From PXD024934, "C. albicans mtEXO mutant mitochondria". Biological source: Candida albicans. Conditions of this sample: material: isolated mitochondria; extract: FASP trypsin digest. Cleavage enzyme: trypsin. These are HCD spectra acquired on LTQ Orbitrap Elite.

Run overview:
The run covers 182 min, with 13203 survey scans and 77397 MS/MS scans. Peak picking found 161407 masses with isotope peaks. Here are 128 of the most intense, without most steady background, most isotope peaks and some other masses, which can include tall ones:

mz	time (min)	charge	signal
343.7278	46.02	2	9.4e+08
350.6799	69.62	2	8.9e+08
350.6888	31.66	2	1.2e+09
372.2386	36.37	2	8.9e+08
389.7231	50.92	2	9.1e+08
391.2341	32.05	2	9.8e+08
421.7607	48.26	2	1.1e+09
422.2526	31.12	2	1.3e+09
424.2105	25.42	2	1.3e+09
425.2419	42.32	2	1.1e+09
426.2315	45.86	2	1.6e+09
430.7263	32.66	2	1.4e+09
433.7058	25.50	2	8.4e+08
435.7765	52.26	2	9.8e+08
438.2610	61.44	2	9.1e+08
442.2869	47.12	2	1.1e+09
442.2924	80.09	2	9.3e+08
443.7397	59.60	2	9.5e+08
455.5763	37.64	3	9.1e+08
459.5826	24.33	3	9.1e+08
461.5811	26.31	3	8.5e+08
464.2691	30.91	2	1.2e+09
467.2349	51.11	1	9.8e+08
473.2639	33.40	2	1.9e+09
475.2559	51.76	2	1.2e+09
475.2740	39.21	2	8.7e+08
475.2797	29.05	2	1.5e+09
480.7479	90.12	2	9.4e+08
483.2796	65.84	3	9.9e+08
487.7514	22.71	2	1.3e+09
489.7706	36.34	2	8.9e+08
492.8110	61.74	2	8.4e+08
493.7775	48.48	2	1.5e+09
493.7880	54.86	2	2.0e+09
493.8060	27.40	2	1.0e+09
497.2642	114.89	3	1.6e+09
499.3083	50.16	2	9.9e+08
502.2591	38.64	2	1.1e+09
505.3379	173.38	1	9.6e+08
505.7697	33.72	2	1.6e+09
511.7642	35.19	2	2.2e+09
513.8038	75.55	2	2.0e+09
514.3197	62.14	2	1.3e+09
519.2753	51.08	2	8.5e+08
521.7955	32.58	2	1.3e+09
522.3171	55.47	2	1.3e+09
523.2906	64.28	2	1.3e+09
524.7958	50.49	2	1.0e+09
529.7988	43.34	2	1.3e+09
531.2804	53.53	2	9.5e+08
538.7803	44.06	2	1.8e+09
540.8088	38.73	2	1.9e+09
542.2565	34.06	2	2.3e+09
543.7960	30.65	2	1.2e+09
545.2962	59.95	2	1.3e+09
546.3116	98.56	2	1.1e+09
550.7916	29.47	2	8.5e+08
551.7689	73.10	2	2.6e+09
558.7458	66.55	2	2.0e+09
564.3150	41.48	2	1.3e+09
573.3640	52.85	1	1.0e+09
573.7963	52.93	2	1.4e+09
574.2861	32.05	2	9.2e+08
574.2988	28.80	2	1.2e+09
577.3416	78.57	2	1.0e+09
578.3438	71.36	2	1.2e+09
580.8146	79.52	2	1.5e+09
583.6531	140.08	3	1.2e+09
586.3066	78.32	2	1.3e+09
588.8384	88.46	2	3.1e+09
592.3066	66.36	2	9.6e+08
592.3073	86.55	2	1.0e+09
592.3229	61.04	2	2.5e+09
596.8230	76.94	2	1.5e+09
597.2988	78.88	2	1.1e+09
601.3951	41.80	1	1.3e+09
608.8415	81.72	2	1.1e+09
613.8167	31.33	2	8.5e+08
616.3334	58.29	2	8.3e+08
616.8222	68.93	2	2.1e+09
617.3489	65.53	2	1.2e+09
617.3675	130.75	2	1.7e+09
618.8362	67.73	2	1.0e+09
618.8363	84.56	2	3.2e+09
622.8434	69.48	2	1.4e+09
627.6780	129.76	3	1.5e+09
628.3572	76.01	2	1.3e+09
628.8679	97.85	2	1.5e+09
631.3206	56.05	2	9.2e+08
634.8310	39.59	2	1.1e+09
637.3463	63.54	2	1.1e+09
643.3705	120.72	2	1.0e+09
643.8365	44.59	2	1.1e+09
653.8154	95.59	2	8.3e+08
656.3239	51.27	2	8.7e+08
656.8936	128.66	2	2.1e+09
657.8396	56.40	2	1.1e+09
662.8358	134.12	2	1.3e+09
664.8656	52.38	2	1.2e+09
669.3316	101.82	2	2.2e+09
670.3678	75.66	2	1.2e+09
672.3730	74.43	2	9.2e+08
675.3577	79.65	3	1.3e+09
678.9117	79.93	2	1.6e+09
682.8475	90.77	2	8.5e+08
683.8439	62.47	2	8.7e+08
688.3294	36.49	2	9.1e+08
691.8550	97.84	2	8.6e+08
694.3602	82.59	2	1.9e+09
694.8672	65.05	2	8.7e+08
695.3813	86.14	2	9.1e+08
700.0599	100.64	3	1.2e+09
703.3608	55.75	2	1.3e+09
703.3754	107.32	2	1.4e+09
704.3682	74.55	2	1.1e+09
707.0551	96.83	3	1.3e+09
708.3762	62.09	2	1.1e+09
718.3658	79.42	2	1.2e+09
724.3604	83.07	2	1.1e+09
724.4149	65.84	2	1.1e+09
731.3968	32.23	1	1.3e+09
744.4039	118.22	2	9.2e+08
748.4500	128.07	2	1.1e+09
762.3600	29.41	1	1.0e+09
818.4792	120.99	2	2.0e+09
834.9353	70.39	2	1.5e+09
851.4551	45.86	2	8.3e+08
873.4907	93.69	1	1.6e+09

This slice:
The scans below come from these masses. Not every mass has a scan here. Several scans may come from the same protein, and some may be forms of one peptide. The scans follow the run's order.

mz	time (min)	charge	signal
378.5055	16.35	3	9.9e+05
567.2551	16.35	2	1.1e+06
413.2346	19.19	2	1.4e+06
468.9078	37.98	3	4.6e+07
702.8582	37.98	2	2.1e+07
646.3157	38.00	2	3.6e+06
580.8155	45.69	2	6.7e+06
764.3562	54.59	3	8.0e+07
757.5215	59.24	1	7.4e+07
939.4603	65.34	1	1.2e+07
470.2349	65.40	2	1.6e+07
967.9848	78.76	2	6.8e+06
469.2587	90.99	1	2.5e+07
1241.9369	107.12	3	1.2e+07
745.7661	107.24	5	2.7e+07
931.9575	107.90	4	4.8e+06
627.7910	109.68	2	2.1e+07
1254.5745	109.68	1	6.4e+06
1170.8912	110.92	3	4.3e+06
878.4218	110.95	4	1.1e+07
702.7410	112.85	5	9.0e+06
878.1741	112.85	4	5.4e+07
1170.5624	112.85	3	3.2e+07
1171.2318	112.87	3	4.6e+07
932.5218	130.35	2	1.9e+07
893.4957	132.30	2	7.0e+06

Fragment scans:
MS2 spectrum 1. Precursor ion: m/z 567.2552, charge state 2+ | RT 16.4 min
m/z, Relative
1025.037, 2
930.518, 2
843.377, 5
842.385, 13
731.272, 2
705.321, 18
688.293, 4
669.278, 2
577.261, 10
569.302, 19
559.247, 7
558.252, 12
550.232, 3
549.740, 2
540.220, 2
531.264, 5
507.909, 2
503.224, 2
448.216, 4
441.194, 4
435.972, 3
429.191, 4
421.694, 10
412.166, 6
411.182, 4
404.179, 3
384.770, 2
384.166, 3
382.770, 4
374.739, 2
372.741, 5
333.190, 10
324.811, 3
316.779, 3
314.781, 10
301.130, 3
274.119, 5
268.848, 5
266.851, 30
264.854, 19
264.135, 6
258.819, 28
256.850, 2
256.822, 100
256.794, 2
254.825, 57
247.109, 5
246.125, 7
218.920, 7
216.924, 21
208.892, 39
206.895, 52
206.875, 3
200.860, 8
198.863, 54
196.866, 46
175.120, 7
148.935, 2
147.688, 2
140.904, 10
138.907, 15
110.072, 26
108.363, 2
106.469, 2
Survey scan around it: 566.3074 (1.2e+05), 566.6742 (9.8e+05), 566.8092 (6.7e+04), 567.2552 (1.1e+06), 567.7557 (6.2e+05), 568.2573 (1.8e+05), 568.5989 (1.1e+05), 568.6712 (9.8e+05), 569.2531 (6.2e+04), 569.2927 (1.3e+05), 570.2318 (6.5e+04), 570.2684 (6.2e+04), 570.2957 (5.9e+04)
Putative IDs:
* QYHQEDASR: very high
Protein: Uncharacterized protein (CAALFM_CR01300WA, A0A1D8PRX9)
Assigned peaks:
ion	m/z
imm(H)	110.072
y1	175.120
a2	264.135
b2-H2O	274.119
y3	333.190
b3-H2O	411.182
b3-NH3	412.166
y7 2+	421.694
b3	429.191
y4	448.216
y8 2+	503.224
b4-NH3	540.220
parent-H2O 2+	558.252
y5-H2O	559.247
y5	577.261
y6-NH3	688.293
y6	705.321
y7	842.385

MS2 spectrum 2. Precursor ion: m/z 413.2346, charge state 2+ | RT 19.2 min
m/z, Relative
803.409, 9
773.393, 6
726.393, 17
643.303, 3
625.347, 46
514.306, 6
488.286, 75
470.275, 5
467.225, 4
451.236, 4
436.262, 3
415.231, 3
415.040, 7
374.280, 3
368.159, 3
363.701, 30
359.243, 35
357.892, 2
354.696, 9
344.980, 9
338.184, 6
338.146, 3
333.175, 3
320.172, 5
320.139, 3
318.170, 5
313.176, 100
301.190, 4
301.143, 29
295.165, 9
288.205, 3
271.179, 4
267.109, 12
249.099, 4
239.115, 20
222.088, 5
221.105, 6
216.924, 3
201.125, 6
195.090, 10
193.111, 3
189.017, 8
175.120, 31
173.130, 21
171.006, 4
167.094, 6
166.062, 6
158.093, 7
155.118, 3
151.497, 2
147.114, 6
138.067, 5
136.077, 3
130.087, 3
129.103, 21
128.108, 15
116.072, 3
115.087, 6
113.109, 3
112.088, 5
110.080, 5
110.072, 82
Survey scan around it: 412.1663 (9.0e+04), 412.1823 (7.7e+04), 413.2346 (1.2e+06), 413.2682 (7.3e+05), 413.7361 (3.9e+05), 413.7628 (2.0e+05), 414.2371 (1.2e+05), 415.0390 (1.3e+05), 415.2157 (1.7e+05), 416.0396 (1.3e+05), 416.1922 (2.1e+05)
Putative IDs:
* VTHEALR: very high
Protein: Uncharacterized protein (CAALFM_CR01300WA, A0A1D8PRX9)
Assigned peaks:
ion	m/z
imm(H)	110.072
imm(R-NH3)	112.088
y1-NH3	158.093
a2	173.130
y1	175.120
b2	201.125
TH-H2O internal	221.105
TH internal	239.115
HE-H2O internal	249.099
HE internal	267.109
y2-NH3	271.179
y2	288.205
y5 2+	313.176
HEA-H2O internal	320.139
b3-H2O	320.172
HEA internal	338.146
b3	338.184
y6-H2O 2+	354.696
y3	359.243
y6 2+	363.701
THE internal	368.159
HEAL internal	451.236
b4	467.225
y4-H2O	470.275
y4	488.286
y5	625.347
y6	726.393

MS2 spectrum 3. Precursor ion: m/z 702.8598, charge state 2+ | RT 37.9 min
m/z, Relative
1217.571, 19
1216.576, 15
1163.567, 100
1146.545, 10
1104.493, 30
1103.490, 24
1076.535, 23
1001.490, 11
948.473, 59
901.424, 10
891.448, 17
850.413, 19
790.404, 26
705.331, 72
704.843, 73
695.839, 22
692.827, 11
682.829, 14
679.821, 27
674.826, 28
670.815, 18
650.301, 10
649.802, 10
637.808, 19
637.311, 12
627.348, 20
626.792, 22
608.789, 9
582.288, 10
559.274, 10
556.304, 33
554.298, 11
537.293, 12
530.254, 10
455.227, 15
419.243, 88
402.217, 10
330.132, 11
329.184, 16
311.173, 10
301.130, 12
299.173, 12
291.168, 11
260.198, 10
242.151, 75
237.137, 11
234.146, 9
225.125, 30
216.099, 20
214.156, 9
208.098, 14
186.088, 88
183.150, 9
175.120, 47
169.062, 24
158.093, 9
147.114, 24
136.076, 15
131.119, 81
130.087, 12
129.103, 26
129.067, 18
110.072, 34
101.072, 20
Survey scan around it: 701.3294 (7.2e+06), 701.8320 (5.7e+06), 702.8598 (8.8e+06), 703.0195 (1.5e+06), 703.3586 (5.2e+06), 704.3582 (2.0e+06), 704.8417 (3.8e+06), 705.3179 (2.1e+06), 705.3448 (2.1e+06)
Putative IDs:
* LQSQGTYAHPFR: very high
Protein: Mitochondrial thiamine pyrophosphate carrier 1 (CAALFM_C209510CA, Q59YC3)
Assigned peaks:
ion	m/z
imm(Q)	101.072
imm(H)	110.072
imm(Y)	136.076
y1-NH3	158.093
y1	175.120
QG internal	186.088
a2	214.156
QS internal	216.099
b2-NH3	225.125
b2	242.151
b3-H2O	311.173
b3	329.184
y3-NH3	402.217
y3	419.243
y9-NH3 2+	530.254
y4	556.304
y10 2+	582.288
y11-H2O 2+	637.311
y11-NH3 2+	637.808
y6	790.404
y7	891.448
y8	948.473
y9	1076.535
y10-NH3	1146.545
y10	1163.567

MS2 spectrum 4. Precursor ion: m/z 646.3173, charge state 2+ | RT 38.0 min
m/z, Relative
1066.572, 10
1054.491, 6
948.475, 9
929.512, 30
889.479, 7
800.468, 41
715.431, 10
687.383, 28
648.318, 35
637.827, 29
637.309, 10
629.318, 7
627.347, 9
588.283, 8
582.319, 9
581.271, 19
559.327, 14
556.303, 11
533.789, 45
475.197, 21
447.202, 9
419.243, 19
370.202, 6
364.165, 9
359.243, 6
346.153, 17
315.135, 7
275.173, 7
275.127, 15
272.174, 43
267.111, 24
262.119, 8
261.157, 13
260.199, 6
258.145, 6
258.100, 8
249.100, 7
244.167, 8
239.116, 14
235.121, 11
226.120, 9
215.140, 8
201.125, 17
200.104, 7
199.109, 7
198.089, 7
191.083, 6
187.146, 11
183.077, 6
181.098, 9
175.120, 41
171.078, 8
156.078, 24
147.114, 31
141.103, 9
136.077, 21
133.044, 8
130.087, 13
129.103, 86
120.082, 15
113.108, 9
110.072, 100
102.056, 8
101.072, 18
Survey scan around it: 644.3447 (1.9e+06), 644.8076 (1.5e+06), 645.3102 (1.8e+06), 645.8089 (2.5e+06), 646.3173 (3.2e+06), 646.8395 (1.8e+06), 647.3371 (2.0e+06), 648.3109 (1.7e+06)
Against scan 3, the neutral mass is about 113.08 Da lighter. The two peak together, so the shorter may have broken off the longer in the ion source. Shared peaks include scan 3's y1, y3, y4 and y8.
Putative IDs:
* QSQGTYAHPFR: moderate
Protein: Mitochondrial thiamine pyrophosphate carrier 1 (CAALFM_C209510CA, Q59YC3), if the peptide is right
Assigned peaks:
ion	m/z
a1	101.072
imm(H)	110.072
imm(F)	120.082
imm(Y)	136.077
y1	175.120
b2-H2O	198.089
y3	419.243
y4	556.303
y5	627.347
parent-H2O 2+	637.309
y8	948.475

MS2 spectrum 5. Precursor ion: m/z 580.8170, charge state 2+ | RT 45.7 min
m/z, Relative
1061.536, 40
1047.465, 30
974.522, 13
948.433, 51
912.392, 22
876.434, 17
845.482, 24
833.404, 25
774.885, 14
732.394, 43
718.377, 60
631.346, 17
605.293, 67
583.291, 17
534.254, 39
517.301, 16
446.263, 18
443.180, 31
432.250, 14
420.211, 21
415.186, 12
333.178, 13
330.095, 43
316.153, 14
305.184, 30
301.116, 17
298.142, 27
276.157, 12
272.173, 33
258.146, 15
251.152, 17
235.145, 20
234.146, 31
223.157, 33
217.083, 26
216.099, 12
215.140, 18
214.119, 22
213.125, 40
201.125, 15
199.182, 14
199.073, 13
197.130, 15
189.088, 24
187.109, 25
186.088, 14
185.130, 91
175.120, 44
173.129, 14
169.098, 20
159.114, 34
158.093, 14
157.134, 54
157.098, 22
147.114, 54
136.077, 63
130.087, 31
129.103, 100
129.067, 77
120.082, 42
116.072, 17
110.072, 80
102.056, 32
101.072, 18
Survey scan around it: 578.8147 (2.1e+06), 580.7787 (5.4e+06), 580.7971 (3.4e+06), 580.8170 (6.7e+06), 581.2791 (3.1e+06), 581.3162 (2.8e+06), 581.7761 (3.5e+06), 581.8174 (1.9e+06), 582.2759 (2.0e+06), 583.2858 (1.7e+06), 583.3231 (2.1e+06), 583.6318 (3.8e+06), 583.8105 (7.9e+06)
Putative IDs:
* VSELTNAGLEK: very high
Protein: Coronin (CRN1, A0A1D8PQZ0)
Assigned peaks:
ion	m/z
imm(E)	102.056
y1-H2O	129.103
y1-NH3	130.087
y1	147.114
a2	159.114
b2-H2O	169.098
b2	187.109
y2-H2O	258.146
y2	276.157
b3-H2O	298.142
b3	316.153
y4	446.263
y5	517.301
y6	631.346
y7	732.394
y8	845.482
y9	974.522

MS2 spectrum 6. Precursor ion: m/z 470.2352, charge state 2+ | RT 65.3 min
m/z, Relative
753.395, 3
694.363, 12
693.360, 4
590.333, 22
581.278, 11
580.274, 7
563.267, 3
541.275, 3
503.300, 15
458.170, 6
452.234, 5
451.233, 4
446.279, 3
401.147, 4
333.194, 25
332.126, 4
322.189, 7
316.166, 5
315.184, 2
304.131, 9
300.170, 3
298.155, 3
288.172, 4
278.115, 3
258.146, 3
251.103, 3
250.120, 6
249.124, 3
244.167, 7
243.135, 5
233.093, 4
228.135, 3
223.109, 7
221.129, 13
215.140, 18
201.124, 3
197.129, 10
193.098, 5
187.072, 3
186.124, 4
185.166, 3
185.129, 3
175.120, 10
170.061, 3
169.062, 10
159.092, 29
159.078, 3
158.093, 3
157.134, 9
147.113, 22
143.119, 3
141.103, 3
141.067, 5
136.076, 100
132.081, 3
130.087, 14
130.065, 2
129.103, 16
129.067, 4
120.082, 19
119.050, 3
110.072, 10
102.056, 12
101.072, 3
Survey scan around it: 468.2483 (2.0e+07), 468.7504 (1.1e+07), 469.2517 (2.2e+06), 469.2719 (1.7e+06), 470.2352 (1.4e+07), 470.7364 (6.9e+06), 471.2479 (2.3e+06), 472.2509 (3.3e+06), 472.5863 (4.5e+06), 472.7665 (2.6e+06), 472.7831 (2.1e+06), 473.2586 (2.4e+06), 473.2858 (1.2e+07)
Putative IDs:
* EGYSGLWK: very high
Protein: Mitochondrial thiamine pyrophosphate carrier 1 (CAALFM_C209510CA, Q59YC3)
Assigned peaks:
ion	m/z
a1	102.056
y1-H2O	129.103
y1-NH3	130.087
imm(Y)	136.076
y1	147.113
a2	159.078
imm(W)	159.092
b2-H2O	169.062
b2	187.072
YS-CO internal	223.109
YS-H2O internal	233.093
YS internal	251.103
SGL internal	258.146
LW internal	300.170
y2-H2O	315.184
y2-NH3	316.166
b3-H2O	332.126
y2	333.194
y3	446.279
y4	503.300
y5	590.333
y6	753.395

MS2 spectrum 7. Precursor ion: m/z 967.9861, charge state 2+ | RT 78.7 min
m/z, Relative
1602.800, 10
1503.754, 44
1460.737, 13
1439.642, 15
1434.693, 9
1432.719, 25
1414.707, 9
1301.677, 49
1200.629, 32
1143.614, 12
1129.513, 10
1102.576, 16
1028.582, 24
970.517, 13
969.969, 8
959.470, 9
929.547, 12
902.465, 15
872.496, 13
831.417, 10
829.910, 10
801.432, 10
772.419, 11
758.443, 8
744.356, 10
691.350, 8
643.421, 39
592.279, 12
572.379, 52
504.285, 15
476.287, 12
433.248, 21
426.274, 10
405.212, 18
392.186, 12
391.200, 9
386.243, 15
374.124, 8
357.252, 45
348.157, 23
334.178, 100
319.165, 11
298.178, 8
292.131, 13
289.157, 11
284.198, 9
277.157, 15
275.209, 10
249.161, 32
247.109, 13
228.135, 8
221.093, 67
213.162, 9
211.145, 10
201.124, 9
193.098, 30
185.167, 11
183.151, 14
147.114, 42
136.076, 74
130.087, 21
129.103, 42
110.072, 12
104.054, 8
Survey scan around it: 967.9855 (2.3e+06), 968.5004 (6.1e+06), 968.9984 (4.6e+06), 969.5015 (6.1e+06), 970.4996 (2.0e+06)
Putative IDs:
* YLDEEENIKDVTEPIK: high
Protein: Coronin (CRN1, A0A1D8PQZ0)
Assigned peaks:
ion	m/z
y1-H2O	129.103
y1-NH3	130.087
imm(Y)	136.076
y1	147.114
a2	249.161
b2	277.157
y3	357.252
DEE internal	374.124
b3	392.186
y7	801.432
y14 2+	829.910
y8	929.547
parent-NH3 2+	959.470

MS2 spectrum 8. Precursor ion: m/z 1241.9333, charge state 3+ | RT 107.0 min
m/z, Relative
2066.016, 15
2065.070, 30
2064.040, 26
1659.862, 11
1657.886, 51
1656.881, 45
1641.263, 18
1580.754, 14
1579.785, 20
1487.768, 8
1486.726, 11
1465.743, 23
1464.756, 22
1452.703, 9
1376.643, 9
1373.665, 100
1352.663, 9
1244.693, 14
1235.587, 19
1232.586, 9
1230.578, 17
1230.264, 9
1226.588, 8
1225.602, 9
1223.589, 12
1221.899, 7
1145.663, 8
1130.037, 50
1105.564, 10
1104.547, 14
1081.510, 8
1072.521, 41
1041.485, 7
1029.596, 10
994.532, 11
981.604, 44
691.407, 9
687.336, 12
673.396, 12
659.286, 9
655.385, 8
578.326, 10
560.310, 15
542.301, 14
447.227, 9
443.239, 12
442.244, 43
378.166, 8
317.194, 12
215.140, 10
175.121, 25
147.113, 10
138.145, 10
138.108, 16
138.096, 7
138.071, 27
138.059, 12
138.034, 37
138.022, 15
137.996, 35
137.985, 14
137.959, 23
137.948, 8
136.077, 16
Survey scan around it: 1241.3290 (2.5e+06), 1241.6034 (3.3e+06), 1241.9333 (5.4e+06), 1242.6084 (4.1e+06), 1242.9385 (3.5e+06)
Putative IDs:
* GRLDSYENHQRPELVSFDDISYNN[+0.9840]LSQVEAAR: very low
* GRLDSYENHQRPELVSFDDISYN[+0.9840]NLSQVEAAR: very low
* GRLDSYENHQRPELVSFDDISYNNLSQ[+0.9840]VEAAR: very low
* GRLDSYENHQRPELVSFDDISYNNLSQVEAAR picked at isotope +1: very low
Protein: Uncharacterized protein (CAALFM_CR01300WA, A0A1D8PRX9), if the peptide is right
Assigned peaks for the leading candidate:
ion	m/z
imm(Y)	136.077
y1	175.121
y3	317.194
b4	442.244
b18 2+	1072.521
b19 2+	1130.037
y12	1352.663
y13	1465.743
y14	1580.754

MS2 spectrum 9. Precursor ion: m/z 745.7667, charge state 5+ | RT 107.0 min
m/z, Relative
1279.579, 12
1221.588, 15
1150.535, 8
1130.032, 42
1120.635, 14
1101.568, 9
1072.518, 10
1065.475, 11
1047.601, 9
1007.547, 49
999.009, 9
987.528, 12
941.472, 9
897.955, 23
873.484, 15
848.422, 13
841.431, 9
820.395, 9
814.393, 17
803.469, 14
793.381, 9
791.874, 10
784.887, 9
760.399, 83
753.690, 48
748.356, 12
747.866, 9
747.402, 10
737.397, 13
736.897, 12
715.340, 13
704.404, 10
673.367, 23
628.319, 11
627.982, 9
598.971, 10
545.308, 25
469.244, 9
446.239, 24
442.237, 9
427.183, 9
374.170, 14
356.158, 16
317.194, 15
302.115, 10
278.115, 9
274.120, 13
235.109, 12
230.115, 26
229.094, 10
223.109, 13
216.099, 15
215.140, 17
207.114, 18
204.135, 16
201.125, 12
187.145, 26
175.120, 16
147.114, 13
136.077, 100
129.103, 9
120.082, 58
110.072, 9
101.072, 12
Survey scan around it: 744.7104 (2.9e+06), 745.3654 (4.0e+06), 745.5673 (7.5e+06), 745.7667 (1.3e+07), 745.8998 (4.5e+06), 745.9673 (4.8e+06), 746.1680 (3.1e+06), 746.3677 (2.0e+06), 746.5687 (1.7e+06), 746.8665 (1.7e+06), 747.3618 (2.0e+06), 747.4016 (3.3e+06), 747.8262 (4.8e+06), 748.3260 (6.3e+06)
Putative IDs:
* GRLDSYENHQRPELVSFDDISYNNLSQVEAAR picked at isotope +2: very high
Protein: Uncharacterized protein (CAALFM_CR01300WA, A0A1D8PRX9)
Assigned peaks:
ion	m/z
imm(Q)	101.072
imm(H)	110.072
imm(F)	120.082
imm(Y)	136.077
y1	175.120
IS internal	201.125
SF-CO internal	207.114
SQ internal	216.099
NN internal	229.094
SF internal	235.109
YN internal	278.115
y3	317.194
y4	446.239
y5	545.308
b15 3+	598.971
b16 3+	627.982
b16 3+ M+1	628.319
y6	673.367
b19 3+	753.690
y7	760.399
b13 2+	791.874
b21 3+	820.395
b14 2+	848.422
y8	873.484
b15 2+	897.955
b16 2+	941.472
y9	987.528
b18 2+	1072.518
y10	1101.568
b19 2+	1130.032
b21-NH3 2+	1221.588

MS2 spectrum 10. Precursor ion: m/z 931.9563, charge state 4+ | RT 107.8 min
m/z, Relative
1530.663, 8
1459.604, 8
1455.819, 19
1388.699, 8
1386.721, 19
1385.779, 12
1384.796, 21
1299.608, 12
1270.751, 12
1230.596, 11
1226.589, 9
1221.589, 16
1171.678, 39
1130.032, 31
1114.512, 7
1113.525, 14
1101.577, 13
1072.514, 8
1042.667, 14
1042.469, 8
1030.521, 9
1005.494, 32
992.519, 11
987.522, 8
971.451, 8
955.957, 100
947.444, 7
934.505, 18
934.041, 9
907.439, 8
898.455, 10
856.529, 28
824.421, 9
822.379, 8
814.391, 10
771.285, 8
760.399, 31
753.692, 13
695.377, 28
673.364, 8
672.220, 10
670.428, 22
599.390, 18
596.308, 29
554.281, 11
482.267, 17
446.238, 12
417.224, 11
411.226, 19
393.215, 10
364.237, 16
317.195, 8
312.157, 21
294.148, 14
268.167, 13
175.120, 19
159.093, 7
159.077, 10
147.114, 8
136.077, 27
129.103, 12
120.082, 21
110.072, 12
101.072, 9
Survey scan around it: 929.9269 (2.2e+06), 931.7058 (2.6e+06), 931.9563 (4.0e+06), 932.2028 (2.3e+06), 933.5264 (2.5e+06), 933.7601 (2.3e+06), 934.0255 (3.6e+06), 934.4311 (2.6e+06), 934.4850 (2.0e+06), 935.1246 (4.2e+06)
Putative IDs:
* GRLDSYENHQRPELVSFDDISYNNLSQVEAAR picked at isotope +2: high
Protein: Uncharacterized protein (CAALFM_CR01300WA, A0A1D8PRX9)
Assigned peaks:
ion	m/z
imm(Q)	101.072
imm(H)	110.072
imm(F)	120.082
imm(Y)	136.077
y1	175.120
y3	317.195
y4	446.238
y6	673.364
b19 3+	753.692
y7	760.399
y17-H2O 2+	955.957
y9	987.522
y18-H2O 2+	1005.494
b18 2+	1072.514
y10	1101.577
b19 2+	1130.032
b21-NH3 2+	1221.589

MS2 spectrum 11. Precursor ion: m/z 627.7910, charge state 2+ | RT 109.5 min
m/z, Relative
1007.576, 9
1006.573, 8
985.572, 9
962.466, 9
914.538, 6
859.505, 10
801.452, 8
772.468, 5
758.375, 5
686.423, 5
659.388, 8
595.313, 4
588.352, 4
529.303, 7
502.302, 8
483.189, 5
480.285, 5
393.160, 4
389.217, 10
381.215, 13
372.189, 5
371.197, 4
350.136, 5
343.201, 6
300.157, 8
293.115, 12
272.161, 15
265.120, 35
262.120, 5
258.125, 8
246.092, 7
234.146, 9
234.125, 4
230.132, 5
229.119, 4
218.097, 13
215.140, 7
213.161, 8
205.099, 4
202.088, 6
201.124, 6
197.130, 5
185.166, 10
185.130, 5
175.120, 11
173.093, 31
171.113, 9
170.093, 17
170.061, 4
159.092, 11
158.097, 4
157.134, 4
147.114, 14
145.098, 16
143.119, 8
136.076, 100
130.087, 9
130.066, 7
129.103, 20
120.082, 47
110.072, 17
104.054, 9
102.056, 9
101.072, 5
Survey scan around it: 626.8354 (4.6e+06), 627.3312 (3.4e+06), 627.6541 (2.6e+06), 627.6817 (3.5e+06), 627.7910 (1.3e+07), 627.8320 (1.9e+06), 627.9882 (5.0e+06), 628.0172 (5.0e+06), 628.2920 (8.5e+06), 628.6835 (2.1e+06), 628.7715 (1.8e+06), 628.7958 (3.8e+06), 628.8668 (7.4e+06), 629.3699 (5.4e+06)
Putative IDs:
* YEGFYDVFSK: very high
Protein: Mitochondrial thiamine pyrophosphate carrier 1 (CAALFM_C209510CA, Q59YC3)
Assigned peaks:
ion	m/z
imm(E)	102.056
imm(F)	120.082
y1-H2O	129.103
y1-NH3	130.087
imm(Y)	136.076
y1	147.114
y2	234.146
a2	265.120
b2	293.115
b3	350.136
y3	381.215
y4	480.285
GFYD internal	483.189
y5	595.313
y6	758.375
y8	962.466
Another precursor seems to contribute: NMFSLATQAIR/2 at m/z 626.33, with y1 175.120, b2 246.092, b3 393.160, y5 588.352, y6 659.388, y7 772.468, y8 859.505, y9 1006.573

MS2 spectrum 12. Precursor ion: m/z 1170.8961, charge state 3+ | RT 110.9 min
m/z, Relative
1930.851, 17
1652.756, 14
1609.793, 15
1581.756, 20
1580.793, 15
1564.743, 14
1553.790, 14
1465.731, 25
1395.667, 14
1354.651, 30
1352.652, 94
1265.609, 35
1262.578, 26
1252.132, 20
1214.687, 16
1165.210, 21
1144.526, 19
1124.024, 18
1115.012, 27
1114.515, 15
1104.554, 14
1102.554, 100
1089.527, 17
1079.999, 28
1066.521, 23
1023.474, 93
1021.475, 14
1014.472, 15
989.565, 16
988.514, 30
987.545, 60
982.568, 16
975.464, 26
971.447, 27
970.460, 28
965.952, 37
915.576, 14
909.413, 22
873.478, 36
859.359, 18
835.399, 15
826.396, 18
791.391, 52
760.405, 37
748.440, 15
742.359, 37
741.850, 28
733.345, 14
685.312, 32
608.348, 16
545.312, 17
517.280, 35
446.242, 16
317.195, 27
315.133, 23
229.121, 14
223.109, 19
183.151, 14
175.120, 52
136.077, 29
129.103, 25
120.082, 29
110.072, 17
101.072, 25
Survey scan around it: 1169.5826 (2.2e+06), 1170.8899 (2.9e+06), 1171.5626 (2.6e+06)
Putative IDs:
* LDSYENHQRPELVSFDDISYNN[+0.9840]LSQVEAAR: high
Protein: Uncharacterized protein (CAALFM_CR01300WA, A0A1D8PRX9)
Assigned peaks:
ion	m/z
imm(Q)	101.072
imm(H)	110.072
imm(F)	120.082
imm(Y)	136.077
y1	175.120
b2	229.121
y3	317.195
y4	446.242
y5	545.312
b11 2+	685.312
b12-NH3 2+	733.345
b12 2+	741.850
y7	760.405
b13 2+	791.391
b14-NH3 2+	826.396
b7	859.359
y8	873.478
b16 2+	965.952
y9	988.514
b17-H2O 2+	1014.472
b17 2+	1023.474
b18 2+	1079.999
y10	1102.554
b19-H2O 2+	1114.515
b19-NH3 2+	1115.012
parent-NH3 3+	1165.210
y11	1265.609
y12	1352.652
y13	1465.731
b13-NH3	1564.743
y14	1580.793
b13	1581.756

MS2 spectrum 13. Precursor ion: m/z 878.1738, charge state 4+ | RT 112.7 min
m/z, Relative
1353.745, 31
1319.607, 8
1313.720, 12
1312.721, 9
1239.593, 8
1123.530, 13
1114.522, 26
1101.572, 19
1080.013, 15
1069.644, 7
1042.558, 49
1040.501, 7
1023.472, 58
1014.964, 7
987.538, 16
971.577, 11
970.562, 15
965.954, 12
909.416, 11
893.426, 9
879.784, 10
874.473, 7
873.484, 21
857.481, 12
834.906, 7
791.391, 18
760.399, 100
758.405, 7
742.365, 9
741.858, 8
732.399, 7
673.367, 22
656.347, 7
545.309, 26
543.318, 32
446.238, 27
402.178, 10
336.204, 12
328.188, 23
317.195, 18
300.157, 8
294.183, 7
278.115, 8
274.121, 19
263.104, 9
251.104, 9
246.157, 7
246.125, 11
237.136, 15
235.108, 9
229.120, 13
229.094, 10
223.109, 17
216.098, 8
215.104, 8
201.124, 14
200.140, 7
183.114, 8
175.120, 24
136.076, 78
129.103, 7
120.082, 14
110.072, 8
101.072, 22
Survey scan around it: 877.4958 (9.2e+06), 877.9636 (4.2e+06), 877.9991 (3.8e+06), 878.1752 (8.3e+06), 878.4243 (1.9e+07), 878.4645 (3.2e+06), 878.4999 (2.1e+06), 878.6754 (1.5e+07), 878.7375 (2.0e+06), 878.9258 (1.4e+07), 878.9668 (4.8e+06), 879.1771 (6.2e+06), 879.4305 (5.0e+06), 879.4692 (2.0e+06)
Against scan 12, the neutral mass is about 1.00 Da lighter. Recurring here: that scan's b17 2+, b18 2+, y1, y3, y4, y5, y7 and y8. Moved by the same mass: that scan's y10 to 1101.572.
Putative IDs:
* LDSYENHQRPELVSFDDISYNNLSQVEAAR: very high
Protein: Uncharacterized protein (CAALFM_CR01300WA, A0A1D8PRX9)
Assigned peaks:
ion	m/z
imm(Q)	101.072
imm(H)	110.072
imm(F)	120.082
imm(Y)	136.076
y1	175.120
a2	201.124
SQ internal	216.098
SY-CO internal	223.109
NN internal	229.094
b2	229.120
SF internal	235.108
y2	246.157
SY internal	251.104
FD internal	263.104
YN internal	278.115
VEA internal	300.157
y3	317.195
y4	446.238
y5	545.309
y6-NH3	656.347
y6	673.367
b12 2+	741.858
b12 2+ M+1	742.365
y7	760.399
b13 2+	791.391
b14 2+	834.906
y8	873.484
b16 2+	965.954
b17-NH3 2+	1014.964
b17 2+	1023.472
b18 2+	1080.013
y10	1101.572
b19-H2O 2+	1114.522
b19 2+	1123.530

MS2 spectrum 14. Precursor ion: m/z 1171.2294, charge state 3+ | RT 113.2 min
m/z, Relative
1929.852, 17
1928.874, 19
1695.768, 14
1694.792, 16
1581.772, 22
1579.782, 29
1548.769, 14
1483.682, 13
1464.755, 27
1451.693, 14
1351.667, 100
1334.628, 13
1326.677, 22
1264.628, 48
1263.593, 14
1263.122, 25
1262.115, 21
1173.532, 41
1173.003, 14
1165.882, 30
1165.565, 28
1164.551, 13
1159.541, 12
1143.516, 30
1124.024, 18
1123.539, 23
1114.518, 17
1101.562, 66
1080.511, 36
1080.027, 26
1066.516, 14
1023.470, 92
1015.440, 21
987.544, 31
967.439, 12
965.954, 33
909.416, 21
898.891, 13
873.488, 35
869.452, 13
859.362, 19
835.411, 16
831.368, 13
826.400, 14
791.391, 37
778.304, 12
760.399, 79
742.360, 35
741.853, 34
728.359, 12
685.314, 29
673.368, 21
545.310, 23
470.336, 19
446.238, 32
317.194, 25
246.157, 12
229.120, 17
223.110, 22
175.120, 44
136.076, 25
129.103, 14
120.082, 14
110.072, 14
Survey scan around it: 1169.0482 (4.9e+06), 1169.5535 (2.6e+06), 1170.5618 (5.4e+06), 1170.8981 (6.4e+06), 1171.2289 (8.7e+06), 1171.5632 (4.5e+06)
Putative IDs:
* LDSYENHQRPELVSFDDISYNNLSQVEAAR picked at isotope +2: very high
Protein: Uncharacterized protein (CAALFM_CR01300WA, A0A1D8PRX9)
Assigned peaks:
ion	m/z
imm(H)	110.072
imm(F)	120.082
imm(Y)	136.076
y1	175.120
b2	229.120
y2	246.157
y3	317.194
y4	446.238
y5	545.310
y6	673.368
b11 2+	685.314
b12 2+	741.853
b12 2+ M+1	742.360
y7	760.399
b13 2+	791.391
b14-NH3 2+	826.400
a7	831.368
b7	859.362
y8	873.488
b16 2+	965.954
b17 2+	1023.470
b18 2+	1080.027
y10	1101.562
b19-H2O 2+	1114.518
b19 2+	1123.539
b9	1143.516
parent-H2O 3+	1164.551
y22 2+	1262.115
y11	1264.628
y12-NH3	1334.628
y12	1351.667
y25 2+	1451.693
y13	1464.755
y14	1579.782
b13	1581.772
y15	1694.792

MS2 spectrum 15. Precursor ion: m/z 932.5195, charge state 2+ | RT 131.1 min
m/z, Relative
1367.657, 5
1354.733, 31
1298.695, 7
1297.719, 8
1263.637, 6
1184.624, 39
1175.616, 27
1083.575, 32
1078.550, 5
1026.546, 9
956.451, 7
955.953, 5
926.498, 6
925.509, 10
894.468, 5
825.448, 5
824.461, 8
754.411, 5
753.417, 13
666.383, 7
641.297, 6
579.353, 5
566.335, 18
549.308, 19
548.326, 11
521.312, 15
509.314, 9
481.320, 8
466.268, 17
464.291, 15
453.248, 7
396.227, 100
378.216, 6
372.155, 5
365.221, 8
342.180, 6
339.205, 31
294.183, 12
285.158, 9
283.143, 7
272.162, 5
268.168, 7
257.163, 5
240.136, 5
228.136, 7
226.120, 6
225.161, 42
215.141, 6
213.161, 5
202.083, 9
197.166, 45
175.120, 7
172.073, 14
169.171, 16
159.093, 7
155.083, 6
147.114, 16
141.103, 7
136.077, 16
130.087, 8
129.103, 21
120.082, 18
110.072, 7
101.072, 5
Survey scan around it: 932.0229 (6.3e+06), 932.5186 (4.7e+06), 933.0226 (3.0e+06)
Putative IDs: unassigned

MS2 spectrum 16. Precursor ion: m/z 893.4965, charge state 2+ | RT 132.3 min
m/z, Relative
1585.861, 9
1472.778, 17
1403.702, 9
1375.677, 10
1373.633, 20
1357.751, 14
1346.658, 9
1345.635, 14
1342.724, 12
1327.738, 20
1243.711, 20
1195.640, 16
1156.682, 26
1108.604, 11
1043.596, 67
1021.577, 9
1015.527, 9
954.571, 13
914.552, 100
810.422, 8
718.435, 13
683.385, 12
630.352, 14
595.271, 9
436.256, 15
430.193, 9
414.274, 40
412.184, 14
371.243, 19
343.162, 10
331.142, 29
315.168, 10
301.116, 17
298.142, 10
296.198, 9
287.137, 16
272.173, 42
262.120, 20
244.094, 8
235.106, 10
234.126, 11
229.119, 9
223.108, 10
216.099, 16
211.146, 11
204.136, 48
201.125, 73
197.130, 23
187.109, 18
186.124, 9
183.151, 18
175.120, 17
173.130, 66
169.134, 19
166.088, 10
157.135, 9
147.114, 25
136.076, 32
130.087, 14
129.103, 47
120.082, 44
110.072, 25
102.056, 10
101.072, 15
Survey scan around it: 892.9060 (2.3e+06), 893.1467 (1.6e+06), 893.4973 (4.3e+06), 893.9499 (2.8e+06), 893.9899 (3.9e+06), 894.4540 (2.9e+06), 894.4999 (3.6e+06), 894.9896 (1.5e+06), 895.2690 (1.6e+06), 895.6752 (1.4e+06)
Putative IDs:
* TVLDNSIEPVSFIVPR: very high
Protein: Coronin (CRN1, A0A1D8PQZ0)
Assigned peaks:
ion	m/z
imm(E)	102.056
imm(F)	120.082
PV-CO internal	169.134
a2	173.130
y1	175.120
VS internal	187.109
PV internal	197.130
b2	201.125
LD internal	229.119
y2	272.173
b3-H2O	296.198
NSI internal	315.168
LDN internal	343.162
y3	371.243
LDNS internal	430.193
y6	718.435
y8	914.552
y9	1043.596
y10	1156.682
y11	1243.711
y12	1357.751
y13	1472.778
y14	1585.861

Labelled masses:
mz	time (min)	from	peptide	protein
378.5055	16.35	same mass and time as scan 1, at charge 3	QYHQEDASR	Uncharacterized protein (A0A1D8PRX9)
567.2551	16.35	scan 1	QYHQEDASR	Uncharacterized protein (A0A1D8PRX9)
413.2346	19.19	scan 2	VTHEALR	Uncharacterized protein (A0A1D8PRX9)
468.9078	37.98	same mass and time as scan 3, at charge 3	LQSQGTYAHPFR	Mitochondrial thiamine pyrophosphate carrier 1 (Q59YC3)
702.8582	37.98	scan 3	LQSQGTYAHPFR	Mitochondrial thiamine pyrophosphate carrier 1 (Q59YC3)
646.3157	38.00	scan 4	QSQGTYAHPFR (uncertain)	Mitochondrial thiamine pyrophosphate carrier 1 (Q59YC3), if the peptide is right
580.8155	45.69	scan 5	VSELTNAGLEK	CRN1
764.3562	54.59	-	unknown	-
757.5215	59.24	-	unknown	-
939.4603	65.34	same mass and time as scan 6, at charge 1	EGYSGLWK	Mitochondrial thiamine pyrophosphate carrier 1 (Q59YC3)
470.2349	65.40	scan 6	EGYSGLWK	Mitochondrial thiamine pyrophosphate carrier 1 (Q59YC3)
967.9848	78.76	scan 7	YLDEEENIKDVTEPIK	CRN1
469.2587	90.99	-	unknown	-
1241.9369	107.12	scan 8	GRLDSYENHQRPELVSFDDISYNN[+0.9840]LSQVEAAR (only a guess)	Uncharacterized protein (A0A1D8PRX9), if the peptide is right
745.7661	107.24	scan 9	GRLDSYENHQRPELVSFDDISYNNLSQVEAAR picked at isotope +2	Uncharacterized protein (A0A1D8PRX9)
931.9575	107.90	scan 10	GRLDSYENHQRPELVSFDDISYNNLSQVEAAR picked at isotope +2	Uncharacterized protein (A0A1D8PRX9)
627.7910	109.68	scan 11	YEGFYDVFSK	Mitochondrial thiamine pyrophosphate carrier 1 (Q59YC3)
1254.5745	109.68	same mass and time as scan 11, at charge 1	YEGFYDVFSK	Mitochondrial thiamine pyrophosphate carrier 1 (Q59YC3)
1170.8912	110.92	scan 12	LDSYENHQRPELVSFDDISYNN[+0.9840]LSQVEAAR	Uncharacterized protein (A0A1D8PRX9)
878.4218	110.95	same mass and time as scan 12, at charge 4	LDSYENHQRPELVSFDDISYNN[+0.9840]LSQVEAAR	Uncharacterized protein (A0A1D8PRX9)
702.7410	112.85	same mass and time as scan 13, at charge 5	LDSYENHQRPELVSFDDISYNNLSQVEAAR	Uncharacterized protein (A0A1D8PRX9)
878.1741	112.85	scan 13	LDSYENHQRPELVSFDDISYNNLSQVEAAR	Uncharacterized protein (A0A1D8PRX9)
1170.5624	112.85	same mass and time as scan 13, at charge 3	LDSYENHQRPELVSFDDISYNNLSQVEAAR	Uncharacterized protein (A0A1D8PRX9)
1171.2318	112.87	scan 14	LDSYENHQRPELVSFDDISYNNLSQVEAAR picked at isotope +2	Uncharacterized protein (A0A1D8PRX9)
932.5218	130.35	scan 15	unknown	-
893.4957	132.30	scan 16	TVLDNSIEPVSFIVPR	CRN1

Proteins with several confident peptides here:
- Scans 1, 2, 9, 10, 12, 13 and 14: 4 peptides of Uncharacterized protein (CAALFM_CR01300WA, A0A1D8PRX9). These scans cover residues 2-33, 49-55 and 59-67 of its 98 residues. Scan 8 may belong here too.
- Scans 3, 6 and 11: 3 peptides of Mitochondrial thiamine pyrophosphate carrier 1 (CAALFM_C209510CA, Q59YC3). These scans cover residues 512-533 and 538-545 of its 572 residues. Scan 4 may belong here too.
- Scans 5, 7 and 16: 3 peptides of Coronin (CRN1, A0A1D8PQZ0). These scans cover residues 120-135, 347-362 and 603-613 of its 633 residues.